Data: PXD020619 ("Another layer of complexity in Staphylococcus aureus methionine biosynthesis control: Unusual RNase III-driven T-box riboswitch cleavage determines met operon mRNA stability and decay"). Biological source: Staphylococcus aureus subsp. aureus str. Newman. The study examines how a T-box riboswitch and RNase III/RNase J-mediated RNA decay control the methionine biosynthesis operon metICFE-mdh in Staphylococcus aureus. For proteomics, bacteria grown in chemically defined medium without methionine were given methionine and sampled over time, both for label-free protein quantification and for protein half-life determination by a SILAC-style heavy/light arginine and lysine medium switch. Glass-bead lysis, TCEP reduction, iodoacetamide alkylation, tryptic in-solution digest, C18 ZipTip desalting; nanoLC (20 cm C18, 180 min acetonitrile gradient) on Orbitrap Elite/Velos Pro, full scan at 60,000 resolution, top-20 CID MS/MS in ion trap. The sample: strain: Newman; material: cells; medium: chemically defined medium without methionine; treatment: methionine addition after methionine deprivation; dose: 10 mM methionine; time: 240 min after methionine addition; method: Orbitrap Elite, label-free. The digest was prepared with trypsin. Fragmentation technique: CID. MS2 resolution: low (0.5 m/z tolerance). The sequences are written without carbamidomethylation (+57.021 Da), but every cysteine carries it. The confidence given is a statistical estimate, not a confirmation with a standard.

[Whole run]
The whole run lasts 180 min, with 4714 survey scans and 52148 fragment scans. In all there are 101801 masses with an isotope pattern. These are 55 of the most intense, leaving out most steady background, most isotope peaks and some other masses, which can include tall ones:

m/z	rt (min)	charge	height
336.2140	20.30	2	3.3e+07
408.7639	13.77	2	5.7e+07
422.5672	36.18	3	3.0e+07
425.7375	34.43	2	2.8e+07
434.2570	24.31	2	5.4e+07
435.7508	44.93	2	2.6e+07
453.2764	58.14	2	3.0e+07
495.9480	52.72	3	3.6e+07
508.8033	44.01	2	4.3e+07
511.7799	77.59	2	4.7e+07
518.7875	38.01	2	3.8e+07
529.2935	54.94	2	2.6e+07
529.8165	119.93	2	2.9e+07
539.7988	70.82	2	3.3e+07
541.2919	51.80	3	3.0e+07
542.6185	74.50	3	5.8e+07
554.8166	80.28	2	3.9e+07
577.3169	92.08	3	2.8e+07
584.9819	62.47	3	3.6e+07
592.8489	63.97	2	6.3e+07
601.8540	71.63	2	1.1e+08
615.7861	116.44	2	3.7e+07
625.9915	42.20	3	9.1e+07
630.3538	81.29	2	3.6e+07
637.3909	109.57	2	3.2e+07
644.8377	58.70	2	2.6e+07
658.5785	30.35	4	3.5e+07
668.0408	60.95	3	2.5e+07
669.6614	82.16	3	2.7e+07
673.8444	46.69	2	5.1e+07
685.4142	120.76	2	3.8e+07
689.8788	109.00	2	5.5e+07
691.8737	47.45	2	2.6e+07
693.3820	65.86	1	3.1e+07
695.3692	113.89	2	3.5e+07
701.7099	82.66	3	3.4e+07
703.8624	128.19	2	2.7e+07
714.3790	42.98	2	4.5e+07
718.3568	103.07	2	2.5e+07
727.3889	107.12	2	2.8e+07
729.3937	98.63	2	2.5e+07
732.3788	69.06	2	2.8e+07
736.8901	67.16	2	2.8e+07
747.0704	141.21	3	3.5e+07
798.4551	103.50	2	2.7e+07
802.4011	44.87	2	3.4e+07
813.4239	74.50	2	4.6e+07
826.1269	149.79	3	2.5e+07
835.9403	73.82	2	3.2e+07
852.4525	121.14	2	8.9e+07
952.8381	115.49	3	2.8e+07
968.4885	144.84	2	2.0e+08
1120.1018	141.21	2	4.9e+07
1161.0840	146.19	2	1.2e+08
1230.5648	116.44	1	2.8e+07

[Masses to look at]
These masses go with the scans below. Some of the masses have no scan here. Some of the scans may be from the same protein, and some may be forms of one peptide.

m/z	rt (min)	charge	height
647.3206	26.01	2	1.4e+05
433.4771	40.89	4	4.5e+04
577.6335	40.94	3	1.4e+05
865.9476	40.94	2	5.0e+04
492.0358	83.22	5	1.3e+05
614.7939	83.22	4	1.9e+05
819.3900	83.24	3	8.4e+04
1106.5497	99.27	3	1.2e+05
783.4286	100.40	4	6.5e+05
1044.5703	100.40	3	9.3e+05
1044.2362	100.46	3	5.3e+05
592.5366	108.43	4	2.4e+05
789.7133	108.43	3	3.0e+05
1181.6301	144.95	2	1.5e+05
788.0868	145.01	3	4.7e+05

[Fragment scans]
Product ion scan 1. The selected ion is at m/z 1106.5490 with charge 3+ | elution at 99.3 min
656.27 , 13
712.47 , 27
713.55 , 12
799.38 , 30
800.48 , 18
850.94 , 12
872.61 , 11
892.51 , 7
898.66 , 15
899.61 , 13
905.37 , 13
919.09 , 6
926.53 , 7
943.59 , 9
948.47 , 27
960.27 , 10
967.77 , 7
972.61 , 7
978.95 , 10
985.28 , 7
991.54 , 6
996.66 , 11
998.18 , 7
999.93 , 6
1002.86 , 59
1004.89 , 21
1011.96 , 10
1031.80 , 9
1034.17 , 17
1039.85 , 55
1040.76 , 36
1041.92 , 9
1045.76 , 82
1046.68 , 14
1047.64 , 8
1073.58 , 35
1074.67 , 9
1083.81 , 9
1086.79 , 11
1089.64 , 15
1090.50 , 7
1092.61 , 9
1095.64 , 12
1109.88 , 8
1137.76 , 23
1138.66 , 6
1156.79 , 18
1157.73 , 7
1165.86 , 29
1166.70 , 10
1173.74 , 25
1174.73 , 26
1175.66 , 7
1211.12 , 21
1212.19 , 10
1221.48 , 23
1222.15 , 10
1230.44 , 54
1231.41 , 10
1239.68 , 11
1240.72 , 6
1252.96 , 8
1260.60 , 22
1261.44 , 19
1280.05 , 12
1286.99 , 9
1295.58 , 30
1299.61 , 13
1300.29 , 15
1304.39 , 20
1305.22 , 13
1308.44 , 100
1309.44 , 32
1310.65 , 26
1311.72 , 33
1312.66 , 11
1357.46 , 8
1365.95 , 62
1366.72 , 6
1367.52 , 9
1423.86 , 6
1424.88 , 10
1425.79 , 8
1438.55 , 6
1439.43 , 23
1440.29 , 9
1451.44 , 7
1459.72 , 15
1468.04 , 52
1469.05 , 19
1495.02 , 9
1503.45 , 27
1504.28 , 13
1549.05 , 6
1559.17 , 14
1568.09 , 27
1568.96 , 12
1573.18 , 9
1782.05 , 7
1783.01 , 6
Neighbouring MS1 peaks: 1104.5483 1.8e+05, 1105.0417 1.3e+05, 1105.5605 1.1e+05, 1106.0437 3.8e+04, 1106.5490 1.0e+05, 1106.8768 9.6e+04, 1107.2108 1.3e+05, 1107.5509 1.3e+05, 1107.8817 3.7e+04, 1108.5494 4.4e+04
Annotated peaks: 712.47 [y5] | 799.38 [y6 +S] | 898.66 [y7 +V] | 1045.76 [y8 +F] | 1173.74 [y9 +Q] | 1423.86 [y11 +IH] | 919.09 [y14(2+) +HYL] | 1011.96 [y16(2+) +AN] | 1239.68 [b12] | 1782.05 [b17] | 1260.60 [b23(2+)] | 713.55 [y5 isotope] | 800.48 [y6 isotope] | 1046.68 [y8 isotope] | 1240.72 [b12 isotope] | 1783.01 [b17 isotope]
Candidate: AIEAGFDGVEIHGANHYLIHQFVSPYYNR
How sure: highly likely

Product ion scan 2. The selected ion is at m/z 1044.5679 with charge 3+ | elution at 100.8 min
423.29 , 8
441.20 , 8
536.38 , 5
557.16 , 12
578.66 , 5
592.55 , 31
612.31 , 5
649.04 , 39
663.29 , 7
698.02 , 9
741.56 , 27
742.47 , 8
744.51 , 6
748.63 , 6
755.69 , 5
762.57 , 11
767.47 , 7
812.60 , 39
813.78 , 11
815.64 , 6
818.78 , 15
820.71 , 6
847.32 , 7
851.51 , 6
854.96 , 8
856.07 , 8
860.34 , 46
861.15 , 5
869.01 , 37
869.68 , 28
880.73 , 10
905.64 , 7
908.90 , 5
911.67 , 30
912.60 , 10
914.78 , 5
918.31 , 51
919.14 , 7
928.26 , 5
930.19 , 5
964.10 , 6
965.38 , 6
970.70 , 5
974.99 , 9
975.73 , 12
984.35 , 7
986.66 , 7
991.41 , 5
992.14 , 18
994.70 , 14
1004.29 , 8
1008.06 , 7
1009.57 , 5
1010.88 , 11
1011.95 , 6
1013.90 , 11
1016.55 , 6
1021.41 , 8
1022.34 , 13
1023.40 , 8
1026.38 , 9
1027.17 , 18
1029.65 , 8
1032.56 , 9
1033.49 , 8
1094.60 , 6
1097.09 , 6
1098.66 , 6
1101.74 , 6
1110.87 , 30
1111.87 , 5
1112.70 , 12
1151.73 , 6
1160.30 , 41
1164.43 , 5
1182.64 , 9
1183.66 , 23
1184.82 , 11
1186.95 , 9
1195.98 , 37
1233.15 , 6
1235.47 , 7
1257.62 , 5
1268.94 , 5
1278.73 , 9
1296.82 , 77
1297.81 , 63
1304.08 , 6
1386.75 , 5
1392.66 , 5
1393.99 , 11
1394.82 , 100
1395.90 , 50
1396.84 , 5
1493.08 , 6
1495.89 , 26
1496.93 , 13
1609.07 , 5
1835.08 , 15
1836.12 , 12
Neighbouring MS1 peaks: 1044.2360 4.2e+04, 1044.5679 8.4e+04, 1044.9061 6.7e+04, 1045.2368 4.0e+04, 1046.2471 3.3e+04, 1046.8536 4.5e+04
Annotated peaks: 741.56 [y7] | 812.60 [y8 +A] | 911.67 [y9 +V] | 1182.64 [y12 +GDV] | 1297.81 [y13 +D] | 1394.82 [y14 +P] | 1495.89 [y15 +T] | 748.63 [y15(2+)] | 1609.07 [y16 +L] | 1835.08 [y18 +PE] | 918.31 [y18(2+)] | 1112.70 [b11] | 557.16 [b11(2+)] | 1183.66 [b12 +A] | 592.55 [b12(2+)] | 1296.82 [b13 +L] | 649.04 [b13(2+)] | 1393.99 [b14 +P] | 818.78 [b16(2+) +EL] | 869.01 [b17(2+) +T] | 1110.87 [b22(2+)] | 1160.30 [b23(2+) +V] | 1195.98 [b24(2+) +A] | 1493.08 [b30(2+)] | 1094.60 [b11-H2O] | 994.70 [b20-H2O(2+)] | 1186.95 [b24-H2O(2+)] | 974.99 [b19(2+) or y19(2+)] | 1278.73 [b26-H2O(2+) or b13-H2O] | 742.47 [y7 isotope] | 813.78 [y8 isotope] | 912.60 [y9 isotope] | 1184.82 [b12 isotope] | 1395.90 [y14 isotope] | 1496.93 [y15 isotope] | 1836.12 [y18 isotope]
Candidate: ALVQIHHGGAQALPELTPDGDVVAPSPISLK isolated at M+1
How sure: highly likely

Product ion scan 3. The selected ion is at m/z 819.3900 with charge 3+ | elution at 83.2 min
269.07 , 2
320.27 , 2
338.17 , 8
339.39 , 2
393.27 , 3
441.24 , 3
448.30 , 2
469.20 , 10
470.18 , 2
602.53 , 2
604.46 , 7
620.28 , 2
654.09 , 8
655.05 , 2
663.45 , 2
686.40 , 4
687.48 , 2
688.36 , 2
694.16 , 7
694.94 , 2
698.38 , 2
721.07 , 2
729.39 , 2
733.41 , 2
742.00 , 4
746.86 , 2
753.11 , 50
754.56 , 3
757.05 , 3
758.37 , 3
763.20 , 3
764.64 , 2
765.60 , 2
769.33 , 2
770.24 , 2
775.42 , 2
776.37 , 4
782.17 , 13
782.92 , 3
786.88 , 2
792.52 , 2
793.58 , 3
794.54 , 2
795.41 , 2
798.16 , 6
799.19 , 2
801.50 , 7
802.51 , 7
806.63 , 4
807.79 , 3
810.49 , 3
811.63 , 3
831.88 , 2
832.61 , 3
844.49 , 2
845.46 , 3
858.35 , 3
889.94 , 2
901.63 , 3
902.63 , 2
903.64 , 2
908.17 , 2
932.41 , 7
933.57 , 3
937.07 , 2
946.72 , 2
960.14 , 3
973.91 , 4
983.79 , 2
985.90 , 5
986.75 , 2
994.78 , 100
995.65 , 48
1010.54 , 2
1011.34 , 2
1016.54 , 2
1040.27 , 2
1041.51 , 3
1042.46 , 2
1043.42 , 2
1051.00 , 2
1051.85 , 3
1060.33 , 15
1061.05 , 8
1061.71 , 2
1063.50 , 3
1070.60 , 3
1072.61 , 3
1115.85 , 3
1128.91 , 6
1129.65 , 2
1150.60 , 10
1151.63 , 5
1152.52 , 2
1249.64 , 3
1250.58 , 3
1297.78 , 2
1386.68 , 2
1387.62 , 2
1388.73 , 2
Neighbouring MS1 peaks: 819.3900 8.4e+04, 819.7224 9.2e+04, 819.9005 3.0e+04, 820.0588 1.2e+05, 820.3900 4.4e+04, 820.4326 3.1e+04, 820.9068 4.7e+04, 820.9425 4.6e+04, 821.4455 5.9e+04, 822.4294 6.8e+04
Annotated peaks: 686.40 [y6] | 801.50 [y7 +D] | 932.41 [y8 +M] | 1063.50 [y9 +M] | 1150.60 [y10 +S] | 1249.64 [y11 +V] | 1386.68 [y12 +H] | 831.88 [y14(2+) +YI] | 994.78 [y17(2+) +PID] | 1060.33 [y18(2+) +M] | 753.11 [y19(3+) +H] | 782.17 [y20(3+) +S] | 338.17 [b3 +ISH] | 469.20 [b4 +M] | 1070.60 [b9] | 604.46 [b10(2+) +H] | 776.37 [b7-H2O] | 470.18 [b4 isotope] | 687.48 [y6 isotope] | 933.57 [y8 isotope] | 1151.63 [y10 isotope] | 1387.62 [y12 isotope]
Candidate: ISHMPIDYIHVSMMDTHATTR
How sure: almost certain

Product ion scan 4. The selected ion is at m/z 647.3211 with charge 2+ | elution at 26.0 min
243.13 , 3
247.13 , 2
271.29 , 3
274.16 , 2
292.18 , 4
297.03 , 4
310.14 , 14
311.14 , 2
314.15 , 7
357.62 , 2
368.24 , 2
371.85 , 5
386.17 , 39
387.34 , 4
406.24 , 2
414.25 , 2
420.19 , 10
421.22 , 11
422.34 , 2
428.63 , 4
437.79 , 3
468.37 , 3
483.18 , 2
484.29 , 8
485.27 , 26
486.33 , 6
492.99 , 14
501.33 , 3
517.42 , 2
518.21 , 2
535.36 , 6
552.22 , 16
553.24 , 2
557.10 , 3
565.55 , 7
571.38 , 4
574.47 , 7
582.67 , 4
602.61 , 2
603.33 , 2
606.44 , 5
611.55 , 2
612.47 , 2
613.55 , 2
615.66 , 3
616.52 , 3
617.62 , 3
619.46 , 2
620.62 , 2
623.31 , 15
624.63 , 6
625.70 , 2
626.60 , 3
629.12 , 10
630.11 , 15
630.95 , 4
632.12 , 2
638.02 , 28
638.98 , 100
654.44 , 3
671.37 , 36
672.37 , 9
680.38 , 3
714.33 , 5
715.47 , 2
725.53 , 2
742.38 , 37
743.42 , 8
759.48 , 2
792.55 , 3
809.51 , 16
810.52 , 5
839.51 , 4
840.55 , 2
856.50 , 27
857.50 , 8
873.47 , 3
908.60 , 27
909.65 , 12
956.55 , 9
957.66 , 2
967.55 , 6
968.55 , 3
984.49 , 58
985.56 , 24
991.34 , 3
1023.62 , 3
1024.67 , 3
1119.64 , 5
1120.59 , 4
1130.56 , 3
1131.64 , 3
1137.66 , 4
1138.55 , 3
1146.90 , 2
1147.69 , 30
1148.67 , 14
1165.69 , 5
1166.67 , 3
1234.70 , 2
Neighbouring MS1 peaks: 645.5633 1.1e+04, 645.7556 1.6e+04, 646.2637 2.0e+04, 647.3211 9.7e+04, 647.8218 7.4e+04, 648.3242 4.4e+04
Annotated peaks: 310.14 [y2 +YK] | 552.22 [y4 +NQ] | 623.31 [y5 +A] | 809.51 [y6 +W] | 908.60 [y7 +V] | 271.29 [b2 +RN] | 386.17 [b3 +D] | 485.27 [b4 +V] | 671.37 [b5 +W] | 742.38 [b6 +A] | 856.50 [b7 +N] | 984.49 [b8 +Q] | 492.99 [b8(2+)] | 1147.69 [b9 +Y] | 292.18 [y2-H2O] | 421.22 [y3-NH3] | 368.24 [b3-H2O] | 967.55 [b8-NH3] | 1130.56 [b9-NH3] | 243.13 [a2] | 387.34 [b3 isotope] | 422.34 [y3-NH3 isotope] | 486.33 [b4 isotope] | 553.24 [y4 isotope] | 672.37 [b5 isotope] | 743.42 [b6 isotope] | 810.52 [y6 isotope] | 857.50 [b7 isotope] | 909.65 [y7 isotope] | 968.55 [b8-NH3 isotope] | 985.56 [b8 isotope] | 1148.67 [b9 isotope]
Candidate: RNDVWANQYK
How sure: almost certain

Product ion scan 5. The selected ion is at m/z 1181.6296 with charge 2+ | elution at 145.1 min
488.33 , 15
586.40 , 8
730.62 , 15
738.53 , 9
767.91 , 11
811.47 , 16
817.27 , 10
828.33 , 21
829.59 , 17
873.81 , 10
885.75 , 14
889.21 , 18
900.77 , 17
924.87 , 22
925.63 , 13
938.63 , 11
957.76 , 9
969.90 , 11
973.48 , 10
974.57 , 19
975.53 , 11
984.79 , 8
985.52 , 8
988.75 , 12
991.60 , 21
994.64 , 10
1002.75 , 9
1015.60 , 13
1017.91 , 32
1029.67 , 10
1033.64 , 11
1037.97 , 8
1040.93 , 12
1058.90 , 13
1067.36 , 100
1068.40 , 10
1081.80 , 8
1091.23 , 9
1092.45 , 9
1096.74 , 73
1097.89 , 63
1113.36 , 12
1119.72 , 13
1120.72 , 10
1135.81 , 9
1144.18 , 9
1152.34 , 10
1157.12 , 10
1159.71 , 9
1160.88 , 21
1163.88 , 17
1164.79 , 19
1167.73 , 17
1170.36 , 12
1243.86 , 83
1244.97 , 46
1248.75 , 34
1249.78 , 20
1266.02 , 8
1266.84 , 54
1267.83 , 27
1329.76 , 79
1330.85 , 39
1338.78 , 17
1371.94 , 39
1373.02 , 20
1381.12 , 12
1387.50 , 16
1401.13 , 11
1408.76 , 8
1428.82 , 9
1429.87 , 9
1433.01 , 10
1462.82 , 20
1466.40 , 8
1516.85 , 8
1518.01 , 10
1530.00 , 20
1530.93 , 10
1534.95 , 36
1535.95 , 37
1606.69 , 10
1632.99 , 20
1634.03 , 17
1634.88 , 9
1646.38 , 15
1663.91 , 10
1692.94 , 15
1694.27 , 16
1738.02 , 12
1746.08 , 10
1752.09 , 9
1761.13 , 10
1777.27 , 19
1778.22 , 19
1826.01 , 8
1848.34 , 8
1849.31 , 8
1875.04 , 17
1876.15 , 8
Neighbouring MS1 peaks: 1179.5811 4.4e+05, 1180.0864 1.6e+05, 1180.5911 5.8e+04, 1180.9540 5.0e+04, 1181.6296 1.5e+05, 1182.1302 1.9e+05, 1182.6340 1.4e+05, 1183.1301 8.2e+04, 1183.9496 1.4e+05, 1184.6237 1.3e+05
Annotated peaks: 488.33 [y4] | 730.62 [y6 +IE] | 829.59 [y7 +V] | 900.77 [y8 +A] | 1096.74 [y10 +PV] | 1243.86 [y11 +F] | 1371.94 [y12 +K] | 1534.95 [y13 +Y] | 1777.27 [y15 +NQ] | 889.21 [y15(2+)] | 924.87 [y16(2+) +A] | 1017.91 [y17(2+) +W] | 1067.36 [y18(2+) +V] | 586.40 [b5] | 828.33 [b7 +NQ] | 991.60 [b8 +Y] | 1119.72 [b9 +K] | 1266.84 [b10 +F] | 1462.82 [b12 +PV] | 1632.99 [b14 +AV] | 1746.08 [b15 +I] | 1875.04 [b16 +E] | 1518.01 [y13-NH3] | 811.47 [b7-NH3] | 973.48 [b8-H2O] | 974.57 [b8-NH3] | 1248.75 [b10-H2O] | 975.53 [b8-NH3 isotope] | 1097.89 [y10 isotope] | 1120.72 [b9 isotope] | 1244.97 [y11 isotope] | 1249.78 [b10-H2O isotope] | 1267.83 [b10 isotope] | 1373.02 [y12 isotope] | 1535.95 [y13 isotope] | 1634.03 [b14 isotope] | 1778.22 [y15 isotope] | 1876.15 [b16 isotope]
Candidate: NDVWANQYKFPVAVIEEVLK
How sure: almost certain

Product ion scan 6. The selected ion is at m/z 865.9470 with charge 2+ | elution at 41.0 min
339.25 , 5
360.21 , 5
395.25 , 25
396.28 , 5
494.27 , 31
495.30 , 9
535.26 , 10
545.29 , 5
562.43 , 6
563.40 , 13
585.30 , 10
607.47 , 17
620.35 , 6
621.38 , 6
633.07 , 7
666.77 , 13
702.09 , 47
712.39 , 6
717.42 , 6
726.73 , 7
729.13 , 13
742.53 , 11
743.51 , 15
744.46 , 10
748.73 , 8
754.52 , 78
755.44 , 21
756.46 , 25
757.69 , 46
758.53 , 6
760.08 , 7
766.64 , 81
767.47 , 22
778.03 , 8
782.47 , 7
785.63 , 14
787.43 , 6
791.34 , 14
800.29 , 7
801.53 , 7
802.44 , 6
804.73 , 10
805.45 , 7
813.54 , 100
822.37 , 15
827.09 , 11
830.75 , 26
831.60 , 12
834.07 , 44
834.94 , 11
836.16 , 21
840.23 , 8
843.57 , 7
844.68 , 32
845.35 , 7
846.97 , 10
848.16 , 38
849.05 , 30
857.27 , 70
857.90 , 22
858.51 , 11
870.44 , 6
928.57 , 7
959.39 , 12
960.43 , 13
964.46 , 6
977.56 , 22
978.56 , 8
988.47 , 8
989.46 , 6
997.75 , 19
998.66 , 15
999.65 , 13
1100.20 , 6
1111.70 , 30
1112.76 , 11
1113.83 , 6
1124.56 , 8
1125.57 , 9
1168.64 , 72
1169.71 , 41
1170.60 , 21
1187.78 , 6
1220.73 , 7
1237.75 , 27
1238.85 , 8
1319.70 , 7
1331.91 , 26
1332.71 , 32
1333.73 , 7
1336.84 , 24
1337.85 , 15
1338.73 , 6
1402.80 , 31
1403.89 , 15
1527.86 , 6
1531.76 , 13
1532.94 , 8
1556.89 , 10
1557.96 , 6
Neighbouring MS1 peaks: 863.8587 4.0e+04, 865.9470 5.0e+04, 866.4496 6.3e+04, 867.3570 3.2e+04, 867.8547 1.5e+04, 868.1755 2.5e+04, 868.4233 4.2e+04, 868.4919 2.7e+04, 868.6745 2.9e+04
Annotated peaks: 395.25 [y3 +GYR] | 494.27 [y4 +V] | 607.47 [y5 +I] | 754.52 [y6 +F] | 997.75 [y8 +KD] | 1111.70 [y9 +N] | 1168.64 [y10 +G] | 1402.80 [y12 +AY] | 702.09 [y12(2+)] | 1531.76 [y13 +E] | 766.64 [y13(2+)] | 830.75 [y14(2+) +K] | 563.40 [b5] | 620.35 [b6 +G] | 977.56 [b9 +NKD] | 1124.56 [b10 +F] | 1237.75 [b11 +I] | 1336.84 [b12 +V] | 1556.89 [b14 +GY] | 545.29 [b5-H2O] | 717.42 [b7-NH3] | 960.43 [b9-NH3] | 1220.73 [b11-NH3] | 1319.70 [b12-NH3] | 857.27 [prec-H2O(2+)] | 396.28 [y3 isotope] | 495.30 [y4 isotope] | 755.44 [y6 isotope] | 978.56 [b9 isotope] | 998.66 [y8 isotope] | 1112.76 [y9 isotope] | 1169.71 [y10 isotope] | 1238.85 [b11 isotope] | 1337.85 [b12 isotope] | 1403.89 [y12 isotope] | 1532.94 [y13 isotope] | 1557.96 [b14 isotope]
Candidate: AKEAYGNKDFIVGYR
How sure: almost certain

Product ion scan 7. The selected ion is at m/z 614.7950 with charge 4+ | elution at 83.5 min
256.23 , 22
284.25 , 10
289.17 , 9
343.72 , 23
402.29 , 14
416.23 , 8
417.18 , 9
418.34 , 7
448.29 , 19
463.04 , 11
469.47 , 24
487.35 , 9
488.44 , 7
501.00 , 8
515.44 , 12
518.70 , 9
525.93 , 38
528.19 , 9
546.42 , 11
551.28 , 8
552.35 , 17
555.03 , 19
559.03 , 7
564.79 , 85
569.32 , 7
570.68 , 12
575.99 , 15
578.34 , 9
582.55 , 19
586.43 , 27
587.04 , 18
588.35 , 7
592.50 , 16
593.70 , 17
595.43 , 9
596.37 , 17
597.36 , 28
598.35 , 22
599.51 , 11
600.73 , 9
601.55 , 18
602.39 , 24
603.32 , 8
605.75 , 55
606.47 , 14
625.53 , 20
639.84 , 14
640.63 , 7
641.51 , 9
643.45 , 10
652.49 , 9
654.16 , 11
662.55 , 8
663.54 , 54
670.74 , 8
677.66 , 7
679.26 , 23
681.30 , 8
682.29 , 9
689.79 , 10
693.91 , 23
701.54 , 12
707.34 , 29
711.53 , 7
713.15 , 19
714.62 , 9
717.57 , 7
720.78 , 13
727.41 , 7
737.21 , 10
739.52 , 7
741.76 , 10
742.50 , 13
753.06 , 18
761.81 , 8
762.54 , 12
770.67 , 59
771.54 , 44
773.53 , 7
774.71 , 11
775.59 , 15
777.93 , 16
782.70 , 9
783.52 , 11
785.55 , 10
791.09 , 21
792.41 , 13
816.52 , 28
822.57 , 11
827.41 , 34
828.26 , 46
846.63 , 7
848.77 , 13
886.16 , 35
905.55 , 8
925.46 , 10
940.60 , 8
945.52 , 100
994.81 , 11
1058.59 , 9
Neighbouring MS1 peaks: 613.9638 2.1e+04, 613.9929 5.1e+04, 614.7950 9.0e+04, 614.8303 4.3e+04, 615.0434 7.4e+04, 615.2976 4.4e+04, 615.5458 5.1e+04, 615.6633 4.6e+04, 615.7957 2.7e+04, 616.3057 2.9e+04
Annotated peaks: 448.29 [y4] | 575.99 [y10(2+)] | 625.53 [y11(2+) +V] | 693.91 [y12(2+) +H] | 994.81 [y17(2+)] | 663.54 [y17(3+)] | 679.26 [b6] | 654.16 [b11(2+)] | 828.26 [b14(2+) +SMM] | 886.16 [b15(2+) +D]
Candidate: ISHMPIDYIHVSMMDTHATTR
How sure: almost certain

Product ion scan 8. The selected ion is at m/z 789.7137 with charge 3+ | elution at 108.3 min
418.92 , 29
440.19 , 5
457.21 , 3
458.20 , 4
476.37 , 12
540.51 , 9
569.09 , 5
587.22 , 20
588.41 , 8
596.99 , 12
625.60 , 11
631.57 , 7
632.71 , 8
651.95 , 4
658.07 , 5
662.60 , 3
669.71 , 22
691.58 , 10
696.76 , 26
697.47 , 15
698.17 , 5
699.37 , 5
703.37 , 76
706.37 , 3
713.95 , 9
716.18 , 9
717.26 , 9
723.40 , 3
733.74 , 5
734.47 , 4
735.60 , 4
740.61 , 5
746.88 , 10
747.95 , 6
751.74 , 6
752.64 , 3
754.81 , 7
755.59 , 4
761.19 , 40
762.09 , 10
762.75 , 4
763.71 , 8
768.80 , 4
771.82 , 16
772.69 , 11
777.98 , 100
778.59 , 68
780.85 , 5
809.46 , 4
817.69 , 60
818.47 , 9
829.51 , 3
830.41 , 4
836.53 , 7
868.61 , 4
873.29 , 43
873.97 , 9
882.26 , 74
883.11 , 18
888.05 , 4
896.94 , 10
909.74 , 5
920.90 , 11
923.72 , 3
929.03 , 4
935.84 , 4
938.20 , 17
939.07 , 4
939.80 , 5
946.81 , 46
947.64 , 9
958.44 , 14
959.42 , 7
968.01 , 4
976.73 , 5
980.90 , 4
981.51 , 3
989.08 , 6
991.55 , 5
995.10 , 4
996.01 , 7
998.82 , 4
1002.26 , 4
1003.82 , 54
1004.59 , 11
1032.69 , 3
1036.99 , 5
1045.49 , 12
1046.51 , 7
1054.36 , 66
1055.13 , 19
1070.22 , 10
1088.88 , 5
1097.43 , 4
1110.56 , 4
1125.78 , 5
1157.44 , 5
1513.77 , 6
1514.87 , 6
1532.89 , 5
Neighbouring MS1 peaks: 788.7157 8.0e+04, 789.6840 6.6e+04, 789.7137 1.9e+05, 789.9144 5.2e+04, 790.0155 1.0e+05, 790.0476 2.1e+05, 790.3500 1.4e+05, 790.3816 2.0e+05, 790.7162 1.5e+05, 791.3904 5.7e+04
Annotated peaks: 836.53 [y7] | 418.92 [y7(2+)] | 540.51 [y9(2+) +KD] | 596.99 [y10(2+) +I] | 632.71 [y11(2+) +A] | 696.76 [y12(2+) +Q] | 761.19 [y13(2+) +E] | 817.69 [y14(2+) +I] | 882.26 [y15(2+) +E] | 946.81 [y16(2+) +E] | 1003.82 [y17(2+) +N] | 669.71 [y17(3+)] | 1054.36 [y18(2+) +T] | 703.37 [y18(3+)] | 746.88 [y19(3+) +M] | 868.61 [b15(2+)] | 458.20 [b4-H2O] | 587.22 [b5-H2O] | 716.18 [b6-H2O] | 717.26 [b6-NH3] | 958.44 [b8-H2O] | 476.37 [b4 or y8(2+)] | 959.42 [b8-H2O isotope]
Candidate: EMTNEEIEQAIKDFGEATRR
How sure: almost certain

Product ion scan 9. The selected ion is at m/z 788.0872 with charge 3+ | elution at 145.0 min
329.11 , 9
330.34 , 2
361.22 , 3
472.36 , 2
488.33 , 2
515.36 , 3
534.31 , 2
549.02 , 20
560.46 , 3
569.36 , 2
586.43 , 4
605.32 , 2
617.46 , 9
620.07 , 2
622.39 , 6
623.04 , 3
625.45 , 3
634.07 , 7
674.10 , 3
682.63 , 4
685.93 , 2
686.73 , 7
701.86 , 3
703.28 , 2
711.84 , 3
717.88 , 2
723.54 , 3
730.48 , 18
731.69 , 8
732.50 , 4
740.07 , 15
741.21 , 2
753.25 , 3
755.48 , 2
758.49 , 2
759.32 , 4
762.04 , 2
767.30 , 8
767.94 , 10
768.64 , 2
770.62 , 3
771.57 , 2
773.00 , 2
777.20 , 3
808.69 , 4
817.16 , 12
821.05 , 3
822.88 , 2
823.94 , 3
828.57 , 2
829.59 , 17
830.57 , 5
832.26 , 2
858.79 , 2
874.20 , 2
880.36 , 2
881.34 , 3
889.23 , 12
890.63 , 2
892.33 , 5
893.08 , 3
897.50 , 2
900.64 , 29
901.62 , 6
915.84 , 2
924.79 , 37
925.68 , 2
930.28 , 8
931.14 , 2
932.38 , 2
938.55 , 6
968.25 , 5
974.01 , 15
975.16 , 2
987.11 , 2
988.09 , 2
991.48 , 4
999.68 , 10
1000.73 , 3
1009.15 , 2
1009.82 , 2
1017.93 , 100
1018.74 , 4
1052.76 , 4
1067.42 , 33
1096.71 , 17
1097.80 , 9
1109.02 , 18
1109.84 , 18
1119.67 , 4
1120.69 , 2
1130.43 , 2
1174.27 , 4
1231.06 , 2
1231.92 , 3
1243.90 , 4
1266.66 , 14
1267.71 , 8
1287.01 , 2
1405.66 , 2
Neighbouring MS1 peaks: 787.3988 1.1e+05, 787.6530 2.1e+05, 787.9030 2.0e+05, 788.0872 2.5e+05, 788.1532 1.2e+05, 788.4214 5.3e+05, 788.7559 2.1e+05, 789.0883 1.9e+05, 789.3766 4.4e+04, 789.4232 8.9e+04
The same neutral mass as scan 5, in a different charge state and at about the same time. Recurring here: scan 5's y7, y8, y10, y11, y15(2+), y16(2+), y17(2+) and y18(2+).
Annotated peaks: 617.46 [y5] | 730.48 [y6 +I] | 829.59 [y7 +V] | 900.64 [y8 +A] | 999.68 [y9 +V] | 1096.71 [y10 +P] | 549.02 [y10(2+)] | 1243.90 [y11 +F] | 622.39 [y11(2+)] | 832.26 [y14(2+) +QYK] | 889.23 [y15(2+) +N] | 924.79 [y16(2+) +A] | 1017.93 [y17(2+) +W] | 1067.42 [y18(2+) +V] | 329.11 [b3 +NDV] | 515.36 [b4 +W] | 586.43 [b5 +A] | 828.57 [b7 +NQ] | 991.48 [b8 +Y] | 1119.67 [b9 +K] | 1266.66 [b10 +F] | 817.16 [b14(2+)] | 1109.02 [b19(2+)] | 830.57 [y7 isotope] | 901.62 [y8 isotope] | 1000.73 [y9 isotope] | 1097.80 [y10 isotope] | 1120.69 [b9 isotope] | 1267.71 [b10 isotope]
Candidate: NDVWANQYKFPVAVIEEVLK
How sure: almost certain

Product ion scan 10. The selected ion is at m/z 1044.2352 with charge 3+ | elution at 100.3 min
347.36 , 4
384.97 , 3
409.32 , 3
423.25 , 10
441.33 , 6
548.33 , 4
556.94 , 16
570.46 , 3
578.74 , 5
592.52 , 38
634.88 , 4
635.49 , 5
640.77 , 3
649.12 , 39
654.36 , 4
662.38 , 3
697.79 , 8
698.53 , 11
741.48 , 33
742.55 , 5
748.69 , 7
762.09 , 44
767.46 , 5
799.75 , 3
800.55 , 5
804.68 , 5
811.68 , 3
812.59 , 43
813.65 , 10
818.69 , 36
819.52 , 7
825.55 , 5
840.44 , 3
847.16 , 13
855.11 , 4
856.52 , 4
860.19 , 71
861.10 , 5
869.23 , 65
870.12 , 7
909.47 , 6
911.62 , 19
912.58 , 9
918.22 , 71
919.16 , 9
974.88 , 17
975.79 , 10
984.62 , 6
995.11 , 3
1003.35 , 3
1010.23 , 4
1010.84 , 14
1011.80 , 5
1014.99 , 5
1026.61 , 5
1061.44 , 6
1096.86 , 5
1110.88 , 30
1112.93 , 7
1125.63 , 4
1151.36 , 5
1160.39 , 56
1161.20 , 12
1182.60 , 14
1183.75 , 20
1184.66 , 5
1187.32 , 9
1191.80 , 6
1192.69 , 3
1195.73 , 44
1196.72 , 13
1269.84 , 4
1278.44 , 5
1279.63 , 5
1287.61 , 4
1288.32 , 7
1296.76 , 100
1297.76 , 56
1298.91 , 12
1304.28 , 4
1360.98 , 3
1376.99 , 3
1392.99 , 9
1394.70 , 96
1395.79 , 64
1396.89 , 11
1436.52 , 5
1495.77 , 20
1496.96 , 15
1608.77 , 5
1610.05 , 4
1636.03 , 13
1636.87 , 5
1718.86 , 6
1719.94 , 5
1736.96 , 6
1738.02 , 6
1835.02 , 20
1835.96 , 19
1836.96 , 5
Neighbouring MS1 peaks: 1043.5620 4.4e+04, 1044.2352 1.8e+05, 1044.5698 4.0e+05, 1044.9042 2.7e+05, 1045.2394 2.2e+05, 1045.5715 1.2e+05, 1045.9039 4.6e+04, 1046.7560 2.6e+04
Annotated peaks: 347.36 [y3 +SLK] | 741.48 [y7] | 812.59 [y8 +A] | 911.62 [y9 +V] | 1010.84 [y10 +V] | 1125.63 [y11 +D] | 1182.60 [y12 +G] | 1394.70 [y14 +PD] | 1495.77 [y15 +T] | 748.69 [y15(2+)] | 1835.02 [y18 +PEL] | 918.22 [y18(2+)] | 1010.23 [y20(2+) +AL] | 662.38 [b6] | 856.52 [b8 +HG] | 984.62 [b10 +GA] | 556.94 [b11(2+) +Q] | 1183.75 [b12 +A] | 592.52 [b12(2+)] | 1296.76 [b13 +L] | 649.12 [b13(2+)] | 762.09 [b15(2+) +PE] | 1636.03 [b16 +L] | 818.69 [b16(2+)] | 1736.96 [b17 +T] | 869.23 [b17(2+)] | 1110.88 [b22(2+)] | 1160.39 [b23(2+) +V] | 1195.73 [b24(2+) +A] | 1287.61 [b26(2+) +PS] | 1392.99 [b28(2+) +PI] | 1436.52 [b29(2+) +S] | 860.19 [b17-H2O(2+)] | 974.88 [y19(2+) or b19(2+)] | 742.55 [y7 isotope] | 813.65 [y8 isotope] | 912.58 [y9 isotope] | 1011.80 [y10 isotope] | 1184.66 [b12 isotope] | 1395.79 [y14 isotope] | 1496.96 [y15 isotope] | 1636.87 [b16 isotope] | 1835.96 [y18 isotope]
Candidate: ALVQIHHGGAQALPELTPDGDVVAPSPISLK
How sure: almost certain

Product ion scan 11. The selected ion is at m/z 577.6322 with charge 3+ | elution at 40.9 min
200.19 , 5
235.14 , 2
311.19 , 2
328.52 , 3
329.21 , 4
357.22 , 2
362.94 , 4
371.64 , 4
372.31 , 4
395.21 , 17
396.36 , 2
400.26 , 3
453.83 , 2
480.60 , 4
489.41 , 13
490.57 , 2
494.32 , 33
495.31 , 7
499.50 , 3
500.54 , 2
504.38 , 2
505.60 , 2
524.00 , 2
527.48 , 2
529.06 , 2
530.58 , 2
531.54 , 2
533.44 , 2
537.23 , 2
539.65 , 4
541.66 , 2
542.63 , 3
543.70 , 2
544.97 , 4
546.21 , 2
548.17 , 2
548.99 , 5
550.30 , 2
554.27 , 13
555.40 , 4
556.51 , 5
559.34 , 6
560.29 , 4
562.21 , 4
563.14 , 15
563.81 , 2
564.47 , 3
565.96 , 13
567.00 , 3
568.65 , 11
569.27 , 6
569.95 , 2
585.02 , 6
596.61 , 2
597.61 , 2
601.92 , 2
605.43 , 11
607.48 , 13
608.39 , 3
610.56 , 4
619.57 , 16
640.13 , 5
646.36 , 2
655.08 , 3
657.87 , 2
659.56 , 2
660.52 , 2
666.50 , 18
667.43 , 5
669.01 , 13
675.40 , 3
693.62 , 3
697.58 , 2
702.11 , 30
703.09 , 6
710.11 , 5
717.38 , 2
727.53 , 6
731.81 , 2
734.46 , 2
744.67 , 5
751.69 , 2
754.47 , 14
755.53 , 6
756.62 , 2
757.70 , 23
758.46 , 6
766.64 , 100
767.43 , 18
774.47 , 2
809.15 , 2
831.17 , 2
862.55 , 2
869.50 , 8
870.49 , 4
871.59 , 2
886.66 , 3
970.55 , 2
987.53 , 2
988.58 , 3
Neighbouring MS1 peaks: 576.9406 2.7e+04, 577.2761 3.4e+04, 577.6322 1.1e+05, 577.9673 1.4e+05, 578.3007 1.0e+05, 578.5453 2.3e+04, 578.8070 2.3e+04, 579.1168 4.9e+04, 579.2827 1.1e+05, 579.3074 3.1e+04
The same neutral mass as scan 6, at another charge and at about the same time. Recurring here: scan 6's y3, y4, y5, y6, y12(2+) and y13(2+).
Annotated peaks: 395.21 [y3 +GYR] | 494.32 [y4 +V] | 607.48 [y5 +I] | 754.47 [y6 +F] | 869.50 [y7 +D] | 499.50 [y8(2+) +K] | 556.51 [y9(2+) +N] | 585.02 [y10(2+) +G] | 666.50 [y11(2+) +Y] | 702.11 [y12(2+) +A] | 766.64 [y13(2+) +E] | 200.19 [b2 +AK] | 329.21 [b3 +E] | 400.26 [b4 +A] | 862.55 [b8] | 489.41 [b9(2+) +D] | 619.57 [b11(2+) +FI] | 669.01 [b12(2+) +V] | 396.36 [y3 isotope] | 495.31 [y4 isotope] | 608.39 [y5 isotope] | 755.53 [y6 isotope] | 870.49 [y7 isotope]
Candidate: AKEAYGNKDFIVGYR
How sure: almost certain

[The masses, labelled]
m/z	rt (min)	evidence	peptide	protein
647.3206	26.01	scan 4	RNDVWANQYK	NADH-dependent flavin oxidoreductase (A0A0H3KBS1)
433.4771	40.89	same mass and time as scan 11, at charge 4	AKEAYGNKDFIVGYR	NADH-dependent flavin oxidoreductase (A0A0H3KBS1)
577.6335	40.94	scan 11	AKEAYGNKDFIVGYR	NADH-dependent flavin oxidoreductase (A0A0H3KBS1)
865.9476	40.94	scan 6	AKEAYGNKDFIVGYR	NADH-dependent flavin oxidoreductase (A0A0H3KBS1)
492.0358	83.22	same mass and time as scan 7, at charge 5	ISHMPIDYIHVSMMDTHATTR	NADH-dependent flavin oxidoreductase (A0A0H3KBS1)
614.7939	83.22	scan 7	ISHMPIDYIHVSMMDTHATTR	NADH-dependent flavin oxidoreductase (A0A0H3KBS1)
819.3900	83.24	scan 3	ISHMPIDYIHVSMMDTHATTR	NADH-dependent flavin oxidoreductase (A0A0H3KBS1)
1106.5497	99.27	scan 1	AIEAGFDGVEIHGANHYLIHQFVSPYYNR	NADH-dependent flavin oxidoreductase (A0A0H3KBS1)
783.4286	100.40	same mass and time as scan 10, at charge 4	ALVQIHHGGAQALPELTPDGDVVAPSPISLK	NADH-dependent flavin oxidoreductase (A0A0H3KBS1)
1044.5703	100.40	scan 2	ALVQIHHGGAQALPELTPDGDVVAPSPISLK isolated at M+1	NADH-dependent flavin oxidoreductase (A0A0H3KBS1)
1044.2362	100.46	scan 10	ALVQIHHGGAQALPELTPDGDVVAPSPISLK	NADH-dependent flavin oxidoreductase (A0A0H3KBS1)
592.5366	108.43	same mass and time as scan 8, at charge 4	EMTNEEIEQAIKDFGEATRR	NADH-dependent flavin oxidoreductase (A0A0H3KBS1)
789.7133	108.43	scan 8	EMTNEEIEQAIKDFGEATRR	NADH-dependent flavin oxidoreductase (A0A0H3KBS1)
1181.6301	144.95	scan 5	NDVWANQYKFPVAVIEEVLK	NADH-dependent flavin oxidoreductase (A0A0H3KBS1)
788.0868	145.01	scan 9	NDVWANQYKFPVAVIEEVLK	NADH-dependent flavin oxidoreductase (A0A0H3KBS1)

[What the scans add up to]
- Scans 1, 2, 3, 4, 5, 6, 7, 8, 9, 10 and 11: 7 peptides of NADH-dependent flavin oxidoreductase (NWMN_0826, A0A0H3KBS1). These scans cover residues 101-131, 143-227 and 250-270 of its 375 residues.